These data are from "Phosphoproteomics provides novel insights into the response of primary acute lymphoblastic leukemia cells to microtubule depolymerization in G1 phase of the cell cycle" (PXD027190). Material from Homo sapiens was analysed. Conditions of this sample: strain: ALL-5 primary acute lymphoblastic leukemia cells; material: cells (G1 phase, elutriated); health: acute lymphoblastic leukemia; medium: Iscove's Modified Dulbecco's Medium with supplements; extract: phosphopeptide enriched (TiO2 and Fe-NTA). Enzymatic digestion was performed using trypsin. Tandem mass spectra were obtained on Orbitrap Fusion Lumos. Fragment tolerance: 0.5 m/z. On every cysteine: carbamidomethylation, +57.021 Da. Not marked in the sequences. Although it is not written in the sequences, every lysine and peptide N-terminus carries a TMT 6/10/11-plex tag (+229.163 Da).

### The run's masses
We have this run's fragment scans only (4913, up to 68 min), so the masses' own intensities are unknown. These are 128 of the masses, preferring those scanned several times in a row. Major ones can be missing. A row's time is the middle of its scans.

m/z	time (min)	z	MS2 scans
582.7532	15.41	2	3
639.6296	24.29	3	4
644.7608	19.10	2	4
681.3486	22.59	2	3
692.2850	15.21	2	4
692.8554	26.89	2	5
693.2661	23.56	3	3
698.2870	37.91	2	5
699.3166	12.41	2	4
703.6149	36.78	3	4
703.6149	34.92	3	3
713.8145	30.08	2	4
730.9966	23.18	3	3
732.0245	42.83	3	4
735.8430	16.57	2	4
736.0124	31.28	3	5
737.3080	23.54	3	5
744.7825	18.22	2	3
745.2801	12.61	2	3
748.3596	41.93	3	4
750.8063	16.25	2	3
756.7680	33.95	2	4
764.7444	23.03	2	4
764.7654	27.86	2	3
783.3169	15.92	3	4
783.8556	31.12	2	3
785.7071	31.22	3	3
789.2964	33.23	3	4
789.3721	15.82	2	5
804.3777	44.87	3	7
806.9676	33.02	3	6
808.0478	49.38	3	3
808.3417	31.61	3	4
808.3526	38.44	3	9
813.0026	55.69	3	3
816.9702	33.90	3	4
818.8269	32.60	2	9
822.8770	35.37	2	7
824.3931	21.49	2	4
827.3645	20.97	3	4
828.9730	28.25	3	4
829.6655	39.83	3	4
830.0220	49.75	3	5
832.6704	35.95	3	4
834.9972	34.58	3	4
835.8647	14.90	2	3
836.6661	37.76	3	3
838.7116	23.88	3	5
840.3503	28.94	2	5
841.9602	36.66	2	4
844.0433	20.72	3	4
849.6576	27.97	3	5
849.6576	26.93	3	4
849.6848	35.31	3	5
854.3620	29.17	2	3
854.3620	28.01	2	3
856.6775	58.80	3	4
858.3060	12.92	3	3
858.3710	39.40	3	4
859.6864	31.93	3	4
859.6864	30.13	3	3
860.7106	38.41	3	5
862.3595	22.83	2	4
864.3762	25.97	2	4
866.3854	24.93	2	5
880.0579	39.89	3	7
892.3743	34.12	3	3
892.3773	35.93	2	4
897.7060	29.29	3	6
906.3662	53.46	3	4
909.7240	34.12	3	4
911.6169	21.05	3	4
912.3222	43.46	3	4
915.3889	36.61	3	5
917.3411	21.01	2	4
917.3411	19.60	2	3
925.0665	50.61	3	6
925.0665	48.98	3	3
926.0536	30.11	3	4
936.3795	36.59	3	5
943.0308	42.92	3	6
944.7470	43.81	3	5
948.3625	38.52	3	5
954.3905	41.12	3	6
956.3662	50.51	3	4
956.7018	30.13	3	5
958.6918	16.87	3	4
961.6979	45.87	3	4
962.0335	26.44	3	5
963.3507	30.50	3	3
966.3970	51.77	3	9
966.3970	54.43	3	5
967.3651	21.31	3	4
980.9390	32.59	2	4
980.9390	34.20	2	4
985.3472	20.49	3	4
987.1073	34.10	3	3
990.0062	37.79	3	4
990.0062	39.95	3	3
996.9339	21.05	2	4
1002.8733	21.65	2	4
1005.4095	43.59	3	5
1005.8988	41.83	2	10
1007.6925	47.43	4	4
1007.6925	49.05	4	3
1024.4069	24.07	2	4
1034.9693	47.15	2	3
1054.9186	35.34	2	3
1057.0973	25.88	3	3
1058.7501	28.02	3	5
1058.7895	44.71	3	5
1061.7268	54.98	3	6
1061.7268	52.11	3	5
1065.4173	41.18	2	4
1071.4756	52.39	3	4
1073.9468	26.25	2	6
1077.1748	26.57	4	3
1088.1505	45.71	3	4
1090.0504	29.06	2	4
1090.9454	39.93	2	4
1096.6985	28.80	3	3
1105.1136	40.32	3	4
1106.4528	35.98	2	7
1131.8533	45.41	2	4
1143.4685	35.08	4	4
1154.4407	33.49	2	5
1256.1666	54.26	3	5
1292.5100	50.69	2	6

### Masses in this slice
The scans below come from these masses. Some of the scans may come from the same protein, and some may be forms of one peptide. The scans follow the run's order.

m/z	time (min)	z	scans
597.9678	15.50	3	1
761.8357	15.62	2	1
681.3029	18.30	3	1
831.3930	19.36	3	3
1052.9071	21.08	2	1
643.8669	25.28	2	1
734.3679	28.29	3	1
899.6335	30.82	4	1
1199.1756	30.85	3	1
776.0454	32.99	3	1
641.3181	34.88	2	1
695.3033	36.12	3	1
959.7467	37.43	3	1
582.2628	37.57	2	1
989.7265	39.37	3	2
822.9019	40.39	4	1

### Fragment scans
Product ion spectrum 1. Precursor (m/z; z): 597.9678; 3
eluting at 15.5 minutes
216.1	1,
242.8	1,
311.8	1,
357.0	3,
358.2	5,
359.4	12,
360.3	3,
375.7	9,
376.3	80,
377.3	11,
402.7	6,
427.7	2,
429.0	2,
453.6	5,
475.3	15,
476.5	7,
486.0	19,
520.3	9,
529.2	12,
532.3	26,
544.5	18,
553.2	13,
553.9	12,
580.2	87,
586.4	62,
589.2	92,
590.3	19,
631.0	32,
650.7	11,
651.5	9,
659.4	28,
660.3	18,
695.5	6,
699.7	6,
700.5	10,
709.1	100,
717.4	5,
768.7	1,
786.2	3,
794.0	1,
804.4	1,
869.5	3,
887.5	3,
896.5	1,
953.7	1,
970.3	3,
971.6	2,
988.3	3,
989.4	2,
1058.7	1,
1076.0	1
Putative peptide: QS(ph)SSSTTSQGGVK (tentative) / QSS(ph)SSTTSQGGVK (doubtful) / QSSS(ph)STTSQGGVK (doubtful) / QSSSS(ph)TTSQGGVK (doubtful)
What each peak is (top candidate): 376.3 -> y1; 475.3 -> y2; 532.3 -> y3; 589.2 -> y4; 717.4 -> y5; 804.4 -> y6; 402.7 -> y6^2; 453.6 -> y7^2; 786.2 -> b5; 988.3 -> b7; 631.0 -> b10^2; 659.4 -> b11^2; 709.1 -> b12^2; 970.3 -> b7-H2O; 529.2 -> b8-H2O^2; 553.2 -> b9-H3PO4^2; 699.7 -> b12-H2O^2; 650.7 -> b11-H2O^2 or b11-NH3^2; 377.3 -> y1+i; 590.3 -> y4+i; 989.4 -> b7+i

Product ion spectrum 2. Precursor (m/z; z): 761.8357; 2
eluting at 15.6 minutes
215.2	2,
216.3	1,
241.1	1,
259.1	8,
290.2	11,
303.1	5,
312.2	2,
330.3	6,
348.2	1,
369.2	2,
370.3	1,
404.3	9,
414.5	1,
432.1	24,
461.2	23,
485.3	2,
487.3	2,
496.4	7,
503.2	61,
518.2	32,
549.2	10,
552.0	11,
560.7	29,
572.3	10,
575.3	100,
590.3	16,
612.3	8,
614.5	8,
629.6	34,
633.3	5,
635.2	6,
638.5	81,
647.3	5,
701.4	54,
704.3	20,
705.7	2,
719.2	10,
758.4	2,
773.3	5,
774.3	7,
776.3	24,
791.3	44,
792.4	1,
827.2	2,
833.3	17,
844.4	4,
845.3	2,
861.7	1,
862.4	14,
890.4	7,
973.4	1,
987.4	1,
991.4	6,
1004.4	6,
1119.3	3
Putative peptide: no peptide assigned

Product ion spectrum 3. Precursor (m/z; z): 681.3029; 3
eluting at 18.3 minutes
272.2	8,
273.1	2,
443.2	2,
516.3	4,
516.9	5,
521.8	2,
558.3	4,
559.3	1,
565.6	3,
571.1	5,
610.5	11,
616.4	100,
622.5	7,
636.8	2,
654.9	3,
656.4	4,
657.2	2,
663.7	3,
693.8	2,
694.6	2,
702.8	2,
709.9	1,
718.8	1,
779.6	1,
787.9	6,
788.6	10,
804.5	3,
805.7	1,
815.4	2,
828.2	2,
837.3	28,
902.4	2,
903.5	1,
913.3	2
Putative peptide: S(ph)GSDAGEARPPTPAS(ph)PR (tentative) / SGS(ph)DAGEARPPTPAS(ph)PR (tentative)
What each peak is (top candidate): 272.2 -> y2; 902.4 -> y8; 565.6 -> y10^2; 656.4 -> b4; 804.5 -> y8-H3PO4; 516.3 -> y10-H3PO4^2; 443.2 -> b3-H3PO4; 558.3 -> b4-H3PO4; 815.4 -> b7-H3PO4; 521.8 -> b9-H3PO4^2; 837.3 -> b15-H3PO4^2; 610.5 -> b10-H2O^2 or y6-H3PO4; 559.3 -> b4-H3PO4+i; 657.2 -> b4+i; 903.5 -> y8+i

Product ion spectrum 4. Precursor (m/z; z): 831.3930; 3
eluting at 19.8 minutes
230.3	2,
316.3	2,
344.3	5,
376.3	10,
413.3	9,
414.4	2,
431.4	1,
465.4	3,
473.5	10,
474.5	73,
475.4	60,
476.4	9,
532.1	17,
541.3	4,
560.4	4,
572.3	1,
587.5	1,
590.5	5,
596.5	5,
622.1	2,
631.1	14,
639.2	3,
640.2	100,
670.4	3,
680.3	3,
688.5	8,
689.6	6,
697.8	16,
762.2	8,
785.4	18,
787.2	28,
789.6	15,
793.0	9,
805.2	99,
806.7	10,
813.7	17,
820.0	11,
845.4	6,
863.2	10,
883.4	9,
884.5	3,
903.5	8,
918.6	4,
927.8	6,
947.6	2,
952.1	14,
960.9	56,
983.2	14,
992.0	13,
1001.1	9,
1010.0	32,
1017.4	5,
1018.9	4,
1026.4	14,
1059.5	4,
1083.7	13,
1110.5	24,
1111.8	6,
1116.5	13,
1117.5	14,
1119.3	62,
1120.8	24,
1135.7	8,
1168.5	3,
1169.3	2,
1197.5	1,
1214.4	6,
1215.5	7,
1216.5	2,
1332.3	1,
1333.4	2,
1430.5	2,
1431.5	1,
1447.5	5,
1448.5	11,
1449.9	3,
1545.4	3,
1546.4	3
Putative peptide: NS(ph)QEDSEDSEDKDVK (confident)
What each peak is: 376.3 -> y1; 590.5 -> y3; 947.6 -> y4; 474.5 -> y4^2; 532.1 -> y5^2; 596.5 -> y6^2; 640.2 -> y7^2; 697.8 -> y8^2; 762.2 -> y9^2; 805.2 -> y10^2; 863.2 -> y11^2; 927.8 -> y12^2; 344.3 -> b1; 639.2 -> b3; 883.4 -> b5; 1214.4 -> b8; 1430.5 -> b10; 1545.4 -> b11; 952.1 -> b12^2; 631.1 -> y7-H2O^2; 688.5 -> y8-H2O^2; 918.6 -> y12-H2O^2; 1026.4 -> y14-H3PO4^2; 413.3 -> b2-H3PO4; 670.4 -> b4-H3PO4; 785.4 -> b5-H3PO4; 1116.5 -> b8-H3PO4; 1447.5 -> b11-H3PO4; 960.9 -> b13-H3PO4^2; 414.4 -> b2-H3PO4+i; 884.5 -> b5+i; 1431.5 -> b10+i; 1546.4 -> b11+i

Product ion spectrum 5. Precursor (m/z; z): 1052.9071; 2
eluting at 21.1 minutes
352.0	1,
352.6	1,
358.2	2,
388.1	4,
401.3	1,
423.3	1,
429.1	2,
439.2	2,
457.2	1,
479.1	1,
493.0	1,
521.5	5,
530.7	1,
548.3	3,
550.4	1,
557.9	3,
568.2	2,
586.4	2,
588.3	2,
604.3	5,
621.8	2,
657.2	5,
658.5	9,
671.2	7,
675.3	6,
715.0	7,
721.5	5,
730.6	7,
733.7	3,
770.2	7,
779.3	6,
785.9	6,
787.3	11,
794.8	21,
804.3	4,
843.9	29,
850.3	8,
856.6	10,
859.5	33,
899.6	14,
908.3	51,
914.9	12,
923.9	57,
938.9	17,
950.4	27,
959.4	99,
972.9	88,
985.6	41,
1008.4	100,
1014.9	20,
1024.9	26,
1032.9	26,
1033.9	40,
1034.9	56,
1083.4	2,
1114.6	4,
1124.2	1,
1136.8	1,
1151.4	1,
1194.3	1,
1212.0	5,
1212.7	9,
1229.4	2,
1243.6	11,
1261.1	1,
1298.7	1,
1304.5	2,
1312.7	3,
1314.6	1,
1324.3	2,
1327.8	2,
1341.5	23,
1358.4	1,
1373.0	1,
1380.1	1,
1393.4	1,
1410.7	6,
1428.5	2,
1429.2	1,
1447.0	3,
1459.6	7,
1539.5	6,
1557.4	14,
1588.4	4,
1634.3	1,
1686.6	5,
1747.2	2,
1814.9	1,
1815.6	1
Putative peptide: QYHES(ph)EEESEEEEAA (confident)
What each peak is: 548.3 -> y5; 358.2 -> b1; 521.5 -> b2; 658.5 -> b3; 787.3 -> b4; 1212.7 -> b7; 1341.5 -> b8; 715.0 -> b9^2; 1557.4 -> b10; 779.3 -> b10^2; 1686.6 -> b11; 843.9 -> b11^2; 908.3 -> b12^2; 972.9 -> b13^2; 1008.4 -> b14^2; 856.6 -> b5-H3PO4; 985.6 -> b6-H3PO4; 1114.6 -> b7-H3PO4; 557.9 -> b7-H3PO4^2; 1243.6 -> b8-H3PO4; 1410.7 -> b9-H2O; 1459.6 -> b10-H3PO4; 1539.5 -> b10-H2O; 730.6 -> b10-H3PO4^2; 1588.4 -> b11-H3PO4; 794.8 -> b11-H3PO4^2; 859.5 -> b12-H3PO4^2; 899.6 -> b12-H2O^2; 923.9 -> b13-H3PO4^2; 959.4 -> b14-H3PO4^2

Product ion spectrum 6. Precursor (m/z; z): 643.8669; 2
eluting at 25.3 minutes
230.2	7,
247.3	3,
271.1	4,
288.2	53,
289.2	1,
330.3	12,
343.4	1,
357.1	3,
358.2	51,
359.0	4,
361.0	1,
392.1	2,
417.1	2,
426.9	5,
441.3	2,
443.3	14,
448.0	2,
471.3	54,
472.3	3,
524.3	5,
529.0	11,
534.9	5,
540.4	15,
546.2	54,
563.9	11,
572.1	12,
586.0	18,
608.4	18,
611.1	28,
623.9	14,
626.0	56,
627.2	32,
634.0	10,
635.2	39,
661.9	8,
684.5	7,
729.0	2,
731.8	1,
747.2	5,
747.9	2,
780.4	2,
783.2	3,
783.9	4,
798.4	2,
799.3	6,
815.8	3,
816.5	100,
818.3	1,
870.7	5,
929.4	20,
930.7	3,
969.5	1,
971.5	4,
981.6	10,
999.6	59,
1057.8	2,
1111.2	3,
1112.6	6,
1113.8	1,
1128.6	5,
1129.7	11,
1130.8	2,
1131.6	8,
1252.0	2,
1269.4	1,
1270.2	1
Putative peptide: LQAAQEELR (fairly confident)
What each peak is: 288.2 -> y2; 546.2 -> y4; 816.5 -> y7; 471.3 -> b2; 999.6 -> b7; 1112.6 -> b8; 271.1 -> y2-NH3; 798.4 -> y7-H2O; 799.3 -> y7-NH3; 524.3 -> b3-H2O; 981.6 -> b7-H2O; 443.3 -> a2; 971.5 -> a7; 635.2 -> p-H2O^2; 472.3 -> b2+i; 1113.8 -> b8+i

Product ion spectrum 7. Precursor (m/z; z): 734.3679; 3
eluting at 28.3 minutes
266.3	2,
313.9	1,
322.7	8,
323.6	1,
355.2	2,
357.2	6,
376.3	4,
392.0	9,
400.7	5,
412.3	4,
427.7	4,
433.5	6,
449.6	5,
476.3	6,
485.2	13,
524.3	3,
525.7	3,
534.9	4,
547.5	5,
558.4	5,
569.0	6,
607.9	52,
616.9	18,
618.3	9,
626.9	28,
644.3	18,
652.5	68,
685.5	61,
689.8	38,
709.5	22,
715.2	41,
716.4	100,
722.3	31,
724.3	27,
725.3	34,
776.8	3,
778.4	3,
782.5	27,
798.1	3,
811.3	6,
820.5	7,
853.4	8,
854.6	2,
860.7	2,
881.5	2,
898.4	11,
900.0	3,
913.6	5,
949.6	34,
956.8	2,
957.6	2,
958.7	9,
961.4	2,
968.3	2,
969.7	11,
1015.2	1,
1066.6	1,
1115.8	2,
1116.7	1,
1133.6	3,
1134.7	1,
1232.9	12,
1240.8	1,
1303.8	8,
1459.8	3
Putative peptide: VQAYEEPSVASS(ph)PNGK (confident)
What each peak is: 376.3 -> y1; 433.5 -> y2; 547.5 -> y3; 644.3 -> y4; 811.3 -> y5; 898.4 -> y6; 969.7 -> y7; 485.2 -> y7^2; 534.9 -> y8^2; 626.9 -> y10^2; 820.5 -> b5; 949.6 -> b6; 1133.6 -> b8; 1232.9 -> b9; 616.9 -> b9^2; 1303.8 -> b10; 652.5 -> b10^2; 913.6 -> b15^2; 357.2 -> y5-H3PO4^2; 400.7 -> y6-H3PO4^2; 558.4 -> b8-H2O^2; 607.9 -> b9-H2O^2; 1459.8 -> b12-H3PO4; 1134.7 -> b8+i

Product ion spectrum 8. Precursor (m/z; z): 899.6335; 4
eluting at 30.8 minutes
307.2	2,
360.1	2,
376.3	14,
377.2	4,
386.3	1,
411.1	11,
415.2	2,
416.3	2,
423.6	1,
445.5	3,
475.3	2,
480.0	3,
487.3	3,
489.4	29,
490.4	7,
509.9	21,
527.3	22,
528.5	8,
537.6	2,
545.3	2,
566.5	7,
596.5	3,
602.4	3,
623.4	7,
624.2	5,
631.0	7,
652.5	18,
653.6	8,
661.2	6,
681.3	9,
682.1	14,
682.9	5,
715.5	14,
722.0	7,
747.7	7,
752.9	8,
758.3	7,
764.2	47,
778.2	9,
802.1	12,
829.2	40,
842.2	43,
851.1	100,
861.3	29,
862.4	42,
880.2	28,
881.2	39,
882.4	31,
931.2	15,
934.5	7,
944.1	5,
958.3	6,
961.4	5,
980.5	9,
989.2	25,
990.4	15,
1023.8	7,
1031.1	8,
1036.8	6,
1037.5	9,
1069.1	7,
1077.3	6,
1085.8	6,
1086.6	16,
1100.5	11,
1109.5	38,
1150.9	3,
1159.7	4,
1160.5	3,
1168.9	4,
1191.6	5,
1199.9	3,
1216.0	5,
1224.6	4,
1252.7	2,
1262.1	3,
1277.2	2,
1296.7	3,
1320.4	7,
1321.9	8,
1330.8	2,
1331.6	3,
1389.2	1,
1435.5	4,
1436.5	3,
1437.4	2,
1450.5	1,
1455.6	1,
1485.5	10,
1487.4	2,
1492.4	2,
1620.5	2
Putative peptide: GEADDEDDDEDGQDNQGTVTEGSS(ph)PAYLK (fairly confident) / GEADDEDDDEDGQDNQGTVTEGS(ph)SPAYLK (doubtful)
What each peak is (top candidate): 376.3 -> y1; 489.4 -> y2; 652.5 -> y3; 411.1 -> y5^2; 566.5 -> y8^2; 631.0 -> y9^2; 681.3 -> y10^2; 931.2 -> y15^2; 416.3 -> b2; 487.3 -> b3; 602.4 -> b4; 961.4 -> b7; 1191.6 -> b9; 1320.4 -> b10; 1435.5 -> b11; 445.5 -> y6-H3PO4^2; 682.1 -> y11-H3PO4^2; 980.5 -> b16-H2O^2; 377.2 -> y1+i; 490.4 -> y2+i; 653.6 -> y3+i; 1436.5 -> b11+i

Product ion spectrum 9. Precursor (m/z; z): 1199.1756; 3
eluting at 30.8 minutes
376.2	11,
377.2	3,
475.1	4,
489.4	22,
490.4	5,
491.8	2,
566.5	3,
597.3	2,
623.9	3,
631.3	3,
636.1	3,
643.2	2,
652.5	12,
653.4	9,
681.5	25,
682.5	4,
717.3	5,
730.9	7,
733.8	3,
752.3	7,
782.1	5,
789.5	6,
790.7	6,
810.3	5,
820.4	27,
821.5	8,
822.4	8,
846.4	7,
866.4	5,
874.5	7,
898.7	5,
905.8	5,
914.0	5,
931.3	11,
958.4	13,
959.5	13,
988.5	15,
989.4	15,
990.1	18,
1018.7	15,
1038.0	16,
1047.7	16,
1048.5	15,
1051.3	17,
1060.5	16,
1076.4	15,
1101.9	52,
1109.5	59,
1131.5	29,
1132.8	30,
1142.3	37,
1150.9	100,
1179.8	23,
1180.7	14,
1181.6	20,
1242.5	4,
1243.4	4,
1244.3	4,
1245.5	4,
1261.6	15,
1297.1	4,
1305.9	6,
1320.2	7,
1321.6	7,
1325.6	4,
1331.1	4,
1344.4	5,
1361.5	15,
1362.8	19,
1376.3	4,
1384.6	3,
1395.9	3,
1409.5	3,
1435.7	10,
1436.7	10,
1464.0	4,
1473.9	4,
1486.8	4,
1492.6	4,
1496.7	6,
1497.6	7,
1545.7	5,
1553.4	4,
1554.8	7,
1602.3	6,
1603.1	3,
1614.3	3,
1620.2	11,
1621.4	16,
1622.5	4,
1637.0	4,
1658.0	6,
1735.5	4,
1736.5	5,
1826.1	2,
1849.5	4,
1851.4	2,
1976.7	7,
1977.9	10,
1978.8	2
Same neutral mass as scan 8, in a different charge state and at about the same time. The peaks in common include that scan's y1, y2, y3, y10^2 and y15^2.
Putative peptide: GEADDEDDDEDGQDNQGTVTEGSS(ph)PAYLK (fairly confident) / GEADDEDDDEDGQDNQGTVTEGS(ph)SPAYLK (doubtful)
What each peak is (top candidate): 376.2 -> y1; 489.4 -> y2; 652.5 -> y3; 820.4 -> y5; 1131.5 -> y8; 1361.5 -> y10; 681.5 -> y10^2; 730.9 -> y11^2; 931.3 -> y15^2; 988.5 -> y16^2; 1497.6 -> y25^2; 717.3 -> b5; 846.4 -> b6; 1076.4 -> b8; 1492.6 -> b12; 1735.5 -> b14; 1849.5 -> b15; 1261.6 -> b22^2; 1242.5 -> y9-H2O; 1362.8 -> y11-H3PO4; 377.2 -> y1+i; 490.4 -> y2+i; 821.5 -> y5+i

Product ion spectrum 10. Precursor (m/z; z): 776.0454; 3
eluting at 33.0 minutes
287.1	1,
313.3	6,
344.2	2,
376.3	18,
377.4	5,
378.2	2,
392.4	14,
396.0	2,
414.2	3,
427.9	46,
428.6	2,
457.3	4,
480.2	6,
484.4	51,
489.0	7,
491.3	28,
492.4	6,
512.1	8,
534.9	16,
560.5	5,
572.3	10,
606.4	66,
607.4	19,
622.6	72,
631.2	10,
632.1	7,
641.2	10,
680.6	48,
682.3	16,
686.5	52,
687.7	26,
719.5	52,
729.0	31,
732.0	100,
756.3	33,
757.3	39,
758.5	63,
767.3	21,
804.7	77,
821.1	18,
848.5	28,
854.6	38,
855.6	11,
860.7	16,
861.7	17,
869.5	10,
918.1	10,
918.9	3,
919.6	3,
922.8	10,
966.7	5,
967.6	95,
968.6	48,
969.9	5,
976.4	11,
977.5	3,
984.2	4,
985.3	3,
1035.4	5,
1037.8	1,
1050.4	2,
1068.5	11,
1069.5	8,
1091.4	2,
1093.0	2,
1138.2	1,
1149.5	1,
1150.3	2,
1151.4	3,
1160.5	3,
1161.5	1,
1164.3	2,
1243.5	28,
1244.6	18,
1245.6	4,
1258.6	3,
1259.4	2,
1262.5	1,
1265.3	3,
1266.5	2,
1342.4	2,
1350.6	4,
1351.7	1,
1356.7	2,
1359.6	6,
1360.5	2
Putative peptide: GGIDNPAITS(ph)DQELDDK (confident)
What each peak is: 376.3 -> y1; 491.3 -> y2; 606.4 -> y3; 719.5 -> y4; 848.5 -> y5; 489.0 -> y6^2; 1258.6 -> y8; 1359.6 -> y9; 680.6 -> y9^2; 821.1 -> y12^2; 344.2 -> b2; 457.3 -> b3; 572.3 -> b4; 686.5 -> b5; 392.4 -> b6^2; 854.6 -> b7; 427.9 -> b7^2; 967.6 -> b8; 484.4 -> b8^2; 1068.5 -> b9; 534.9 -> b9^2; 1350.6 -> b11; 804.7 -> b13^2; 1160.5 -> y8-H3PO4; 869.5 -> b15-H3PO4^2 or y13-NH3^2; 976.4 -> b16^2 or y6; 377.4 -> y1+i; 492.4 -> y2+i; 607.4 -> y3+i; 855.6 -> b7+i; 968.6 -> b8+i; 1069.5 -> b9+i; 1161.5 -> y8-H3PO4+i; 1351.7 -> b11+i; 1360.5 -> y9+i

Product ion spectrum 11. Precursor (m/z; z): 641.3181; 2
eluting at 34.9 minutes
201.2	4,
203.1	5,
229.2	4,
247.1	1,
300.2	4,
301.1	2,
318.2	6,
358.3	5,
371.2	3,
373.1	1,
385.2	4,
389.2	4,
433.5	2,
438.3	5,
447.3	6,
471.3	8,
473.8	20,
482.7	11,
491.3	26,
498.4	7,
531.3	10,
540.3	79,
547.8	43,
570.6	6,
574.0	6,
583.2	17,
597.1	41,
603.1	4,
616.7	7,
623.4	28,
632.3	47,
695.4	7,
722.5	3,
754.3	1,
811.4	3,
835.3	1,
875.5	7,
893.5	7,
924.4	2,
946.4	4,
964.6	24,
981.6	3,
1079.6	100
Putative peptide: QLGS(ph)PTADLA (confident)
What each peak is: 203.1 -> y2; 318.2 -> y3; 389.2 -> y4; 754.3 -> y7; 811.4 -> y8; 924.4 -> y9; 358.3 -> b1; 471.3 -> b2; 695.4 -> b4; 893.5 -> b6; 964.6 -> b7; 1079.6 -> b8; 300.2 -> y3-H2O; 371.2 -> y4-H2O; 875.5 -> b6-H2O; 946.4 -> b7-H2O; 981.6 -> b8-H3PO4; 547.8 -> b9-H3PO4^2; 632.3 -> p-H2O^2

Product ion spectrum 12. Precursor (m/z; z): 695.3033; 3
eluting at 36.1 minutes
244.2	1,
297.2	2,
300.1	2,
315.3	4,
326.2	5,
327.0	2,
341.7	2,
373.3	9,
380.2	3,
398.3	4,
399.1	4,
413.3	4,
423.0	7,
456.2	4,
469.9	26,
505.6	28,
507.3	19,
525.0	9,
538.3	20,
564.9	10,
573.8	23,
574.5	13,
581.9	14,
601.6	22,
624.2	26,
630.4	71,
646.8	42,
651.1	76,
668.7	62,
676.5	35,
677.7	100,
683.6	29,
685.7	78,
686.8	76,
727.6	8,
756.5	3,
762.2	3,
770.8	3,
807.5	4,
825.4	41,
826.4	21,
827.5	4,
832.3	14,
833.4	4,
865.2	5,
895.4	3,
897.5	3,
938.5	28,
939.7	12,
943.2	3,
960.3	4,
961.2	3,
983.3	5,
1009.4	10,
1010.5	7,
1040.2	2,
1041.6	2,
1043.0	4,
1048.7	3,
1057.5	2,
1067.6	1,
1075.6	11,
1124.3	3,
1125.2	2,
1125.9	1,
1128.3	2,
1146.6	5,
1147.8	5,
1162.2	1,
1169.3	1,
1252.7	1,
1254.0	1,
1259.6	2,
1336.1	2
Putative peptide: TDS(ph)VIIADQT(ph)PT(ph)PTR (leaning) / T(ph)DSVIIADQT(ph)PT(ph)PTR (doubtful)
What each peak is (top candidate): 373.3 -> y3; 651.1 -> y5; 326.2 -> y5^2; 832.3 -> y6; 960.3 -> y7; 1075.6 -> y8; 538.3 -> y8^2; 573.8 -> y9^2; 1259.6 -> y10; 630.4 -> y10^2; 825.4 -> b5; 938.5 -> b6; 469.9 -> b6^2; 1009.4 -> b7; 505.6 -> b7^2; 1252.7 -> b9; 525.0 -> y9-H3PO4^2; 564.9 -> y9-H2O^2; 770.8 -> y13-H3PO4^2; 668.7 -> b10-H3PO4^2; 826.4 -> b5+i; 833.4 -> y6+i; 939.7 -> b6+i; 1010.5 -> b7+i

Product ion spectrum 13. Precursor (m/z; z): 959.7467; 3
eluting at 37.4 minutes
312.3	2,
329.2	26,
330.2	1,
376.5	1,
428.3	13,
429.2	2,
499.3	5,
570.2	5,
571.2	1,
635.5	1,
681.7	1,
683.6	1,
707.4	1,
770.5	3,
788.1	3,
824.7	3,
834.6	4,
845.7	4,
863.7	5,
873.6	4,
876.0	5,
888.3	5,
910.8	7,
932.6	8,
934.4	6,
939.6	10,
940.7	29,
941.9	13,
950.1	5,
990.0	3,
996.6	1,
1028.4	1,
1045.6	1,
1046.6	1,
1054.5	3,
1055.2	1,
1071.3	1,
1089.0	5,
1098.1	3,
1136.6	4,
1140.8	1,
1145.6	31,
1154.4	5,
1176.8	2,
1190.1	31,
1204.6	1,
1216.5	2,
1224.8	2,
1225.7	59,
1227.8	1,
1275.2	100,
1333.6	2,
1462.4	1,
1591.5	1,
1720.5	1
Putative peptide: IMEETS(ph)GM(ox)EEEEEEESIAAVPGR (leaning) / IMEET(ph)SGM(ox)EEEEEEESIAAVPGR (doubtful) / IM(ox)EET(ph)SGMEEEEEEESIAAVPGR (doubtful)
What each peak is (top candidate): 329.2 -> y3; 428.3 -> y4; 499.3 -> y5; 770.5 -> y8; 910.8 -> y16^2; 939.6 -> y17^2; 990.0 -> b14^2; 1054.5 -> b15^2; 1098.1 -> b16^2; 1154.4 -> b17^2; 1190.1 -> b18^2; 1225.7 -> b19^2; 1275.2 -> b20^2; 940.7 -> b14-H3PO4^2; 1145.6 -> b17-H2O^2; 1176.8 -> b19-H3PO4^2; 1216.5 -> b19-H2O^2; 429.2 -> y4+i

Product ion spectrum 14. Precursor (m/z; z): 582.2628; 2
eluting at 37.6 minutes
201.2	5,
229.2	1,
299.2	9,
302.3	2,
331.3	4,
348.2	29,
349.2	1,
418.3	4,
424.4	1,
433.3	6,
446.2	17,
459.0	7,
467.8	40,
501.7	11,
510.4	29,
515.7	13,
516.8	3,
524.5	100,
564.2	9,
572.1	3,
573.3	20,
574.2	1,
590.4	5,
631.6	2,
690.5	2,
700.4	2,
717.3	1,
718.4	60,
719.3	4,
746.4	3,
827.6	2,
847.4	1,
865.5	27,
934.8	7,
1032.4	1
Putative peptide: TSDGQFS(ph)L (confident)
What each peak is: 299.2 -> y2; 446.2 -> y3; 746.4 -> y6; 331.3 -> b1; 418.3 -> b2; 590.4 -> b4; 718.4 -> b5; 865.5 -> b6; 201.2 -> y2-H3PO4; 348.2 -> y3-H3PO4; 700.4 -> b5-H2O; 847.4 -> b6-H2O; 467.8 -> b7-H3PO4^2; 573.3 -> p-H2O^2; 719.3 -> b5+i

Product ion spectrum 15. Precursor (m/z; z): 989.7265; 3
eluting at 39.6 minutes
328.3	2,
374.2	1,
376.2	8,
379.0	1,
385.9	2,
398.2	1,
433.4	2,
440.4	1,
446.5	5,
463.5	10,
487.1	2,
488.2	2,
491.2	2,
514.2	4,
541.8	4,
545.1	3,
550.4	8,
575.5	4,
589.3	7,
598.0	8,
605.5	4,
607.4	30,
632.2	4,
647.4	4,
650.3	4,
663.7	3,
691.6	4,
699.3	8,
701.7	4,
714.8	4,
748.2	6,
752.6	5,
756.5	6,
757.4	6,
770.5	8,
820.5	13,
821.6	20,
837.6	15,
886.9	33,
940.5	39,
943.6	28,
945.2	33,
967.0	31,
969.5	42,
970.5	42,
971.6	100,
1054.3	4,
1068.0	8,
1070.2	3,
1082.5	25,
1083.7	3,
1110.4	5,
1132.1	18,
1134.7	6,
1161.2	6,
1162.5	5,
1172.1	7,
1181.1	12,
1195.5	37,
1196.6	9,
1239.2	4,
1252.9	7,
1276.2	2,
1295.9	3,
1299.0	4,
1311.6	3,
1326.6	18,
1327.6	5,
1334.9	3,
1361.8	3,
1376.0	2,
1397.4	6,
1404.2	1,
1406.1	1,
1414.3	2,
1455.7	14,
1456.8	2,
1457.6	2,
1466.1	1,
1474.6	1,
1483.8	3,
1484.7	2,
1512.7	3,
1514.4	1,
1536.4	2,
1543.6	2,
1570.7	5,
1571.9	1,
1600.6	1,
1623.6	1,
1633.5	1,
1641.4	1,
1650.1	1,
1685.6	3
Putative peptide: DSGSDEDFLMEDDDDS(ph)DYGSSK (confident)
What each peak is: 376.2 -> y1; 463.5 -> y2; 550.4 -> y3; 607.4 -> y4; 770.5 -> y5; 1397.4 -> y10; 699.3 -> y10^2; 1512.7 -> y11; 821.6 -> y12^2; 886.9 -> y13^2; 943.6 -> y14^2; 820.5 -> b6; 1082.5 -> b8; 1195.5 -> b9; 1326.6 -> b10; 1455.7 -> b11; 1570.7 -> b12; 1685.6 -> b13; 1181.1 -> b18^2; 1252.9 -> b20^2; 650.3 -> y10-H3PO4^2; 1132.1 -> b18-H3PO4^2; 1172.1 -> b18-H2O^2; 1083.7 -> b8+i; 1327.6 -> b10+i; 1456.8 -> b11+i

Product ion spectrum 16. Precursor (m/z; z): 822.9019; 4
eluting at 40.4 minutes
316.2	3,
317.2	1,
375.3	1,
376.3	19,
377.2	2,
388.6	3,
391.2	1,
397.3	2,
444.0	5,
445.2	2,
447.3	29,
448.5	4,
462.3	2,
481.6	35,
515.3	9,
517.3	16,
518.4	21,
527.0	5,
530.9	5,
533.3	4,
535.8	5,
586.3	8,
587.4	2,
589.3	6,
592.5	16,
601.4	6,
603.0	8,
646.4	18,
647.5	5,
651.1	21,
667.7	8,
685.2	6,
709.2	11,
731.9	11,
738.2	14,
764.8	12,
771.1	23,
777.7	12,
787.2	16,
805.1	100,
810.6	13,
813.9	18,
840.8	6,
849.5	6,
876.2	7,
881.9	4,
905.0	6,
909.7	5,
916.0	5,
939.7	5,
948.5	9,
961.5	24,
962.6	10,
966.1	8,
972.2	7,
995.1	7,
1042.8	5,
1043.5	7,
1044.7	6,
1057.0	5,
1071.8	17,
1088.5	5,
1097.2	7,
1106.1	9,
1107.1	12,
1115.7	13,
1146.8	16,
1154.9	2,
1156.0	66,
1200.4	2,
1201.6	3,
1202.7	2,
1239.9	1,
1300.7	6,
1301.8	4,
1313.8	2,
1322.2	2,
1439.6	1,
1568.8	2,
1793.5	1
Putative peptide: not identified

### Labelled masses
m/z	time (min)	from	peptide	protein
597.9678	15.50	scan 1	QS(ph)SSSTTSQGGVK (site uncertain)	NELFE
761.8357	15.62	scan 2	unknown	-
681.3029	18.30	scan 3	S(ph)GSDAGEARPPTPAS(ph)PR (site uncertain)	SIPA1
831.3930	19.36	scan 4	NS(ph)QEDSEDSEDKDVK	NUCKS1
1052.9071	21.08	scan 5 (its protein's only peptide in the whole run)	QYHES(ph)EEESEEEEAA	EIF1AD (rests on one peptide)
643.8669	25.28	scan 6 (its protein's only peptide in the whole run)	LQAAQEELR	CROCC (or a close relative) (rests on one peptide)
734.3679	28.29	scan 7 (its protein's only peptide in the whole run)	VQAYEEPSVASS(ph)PNGK	POP1 (rests on one peptide)
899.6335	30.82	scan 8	GEADDEDDDEDGQDNQGTVTEGSS(ph)PAYLK (site uncertain)	PBRM1
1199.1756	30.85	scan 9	GEADDEDDDEDGQDNQGTVTEGSS(ph)PAYLK (site uncertain)	PBRM1
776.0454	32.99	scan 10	GGIDNPAITS(ph)DQELDDK	ARHGAP5
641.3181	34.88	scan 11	QLGS(ph)PTADLA	SIPA1
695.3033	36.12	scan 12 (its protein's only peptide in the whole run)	TDS(ph)VIIADQT(ph)PT(ph)PTR (site uncertain)	ATF7 (rests on one peptide)
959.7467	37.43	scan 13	IMEETS(ph)GM(ox)EEEEEEESIAAVPGR (site uncertain)	BAZ2A
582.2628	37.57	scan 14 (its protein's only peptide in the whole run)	TSDGQFS(ph)L	ZNF740 (rests on one peptide)
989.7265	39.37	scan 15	DSGSDEDFLMEDDDDS(ph)DYGSSK	NUCKS1
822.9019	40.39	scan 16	unknown	-

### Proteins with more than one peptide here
- Scans 3 and 11: 2 peptides of Signal-induced proliferation-associated protein 1 (SIPA1, Q96FS4). These scans cover residues 53-69 and 1033-1042 of its 1042 residues.
- Scans 4 and 15: 2 peptides of Nuclear ubiquitous casein and cyclin-dependent kinase substrate 1 (NUCKS1, Q9H1E3). These scans cover residues 53-67 and 129-150 of its 243 residues.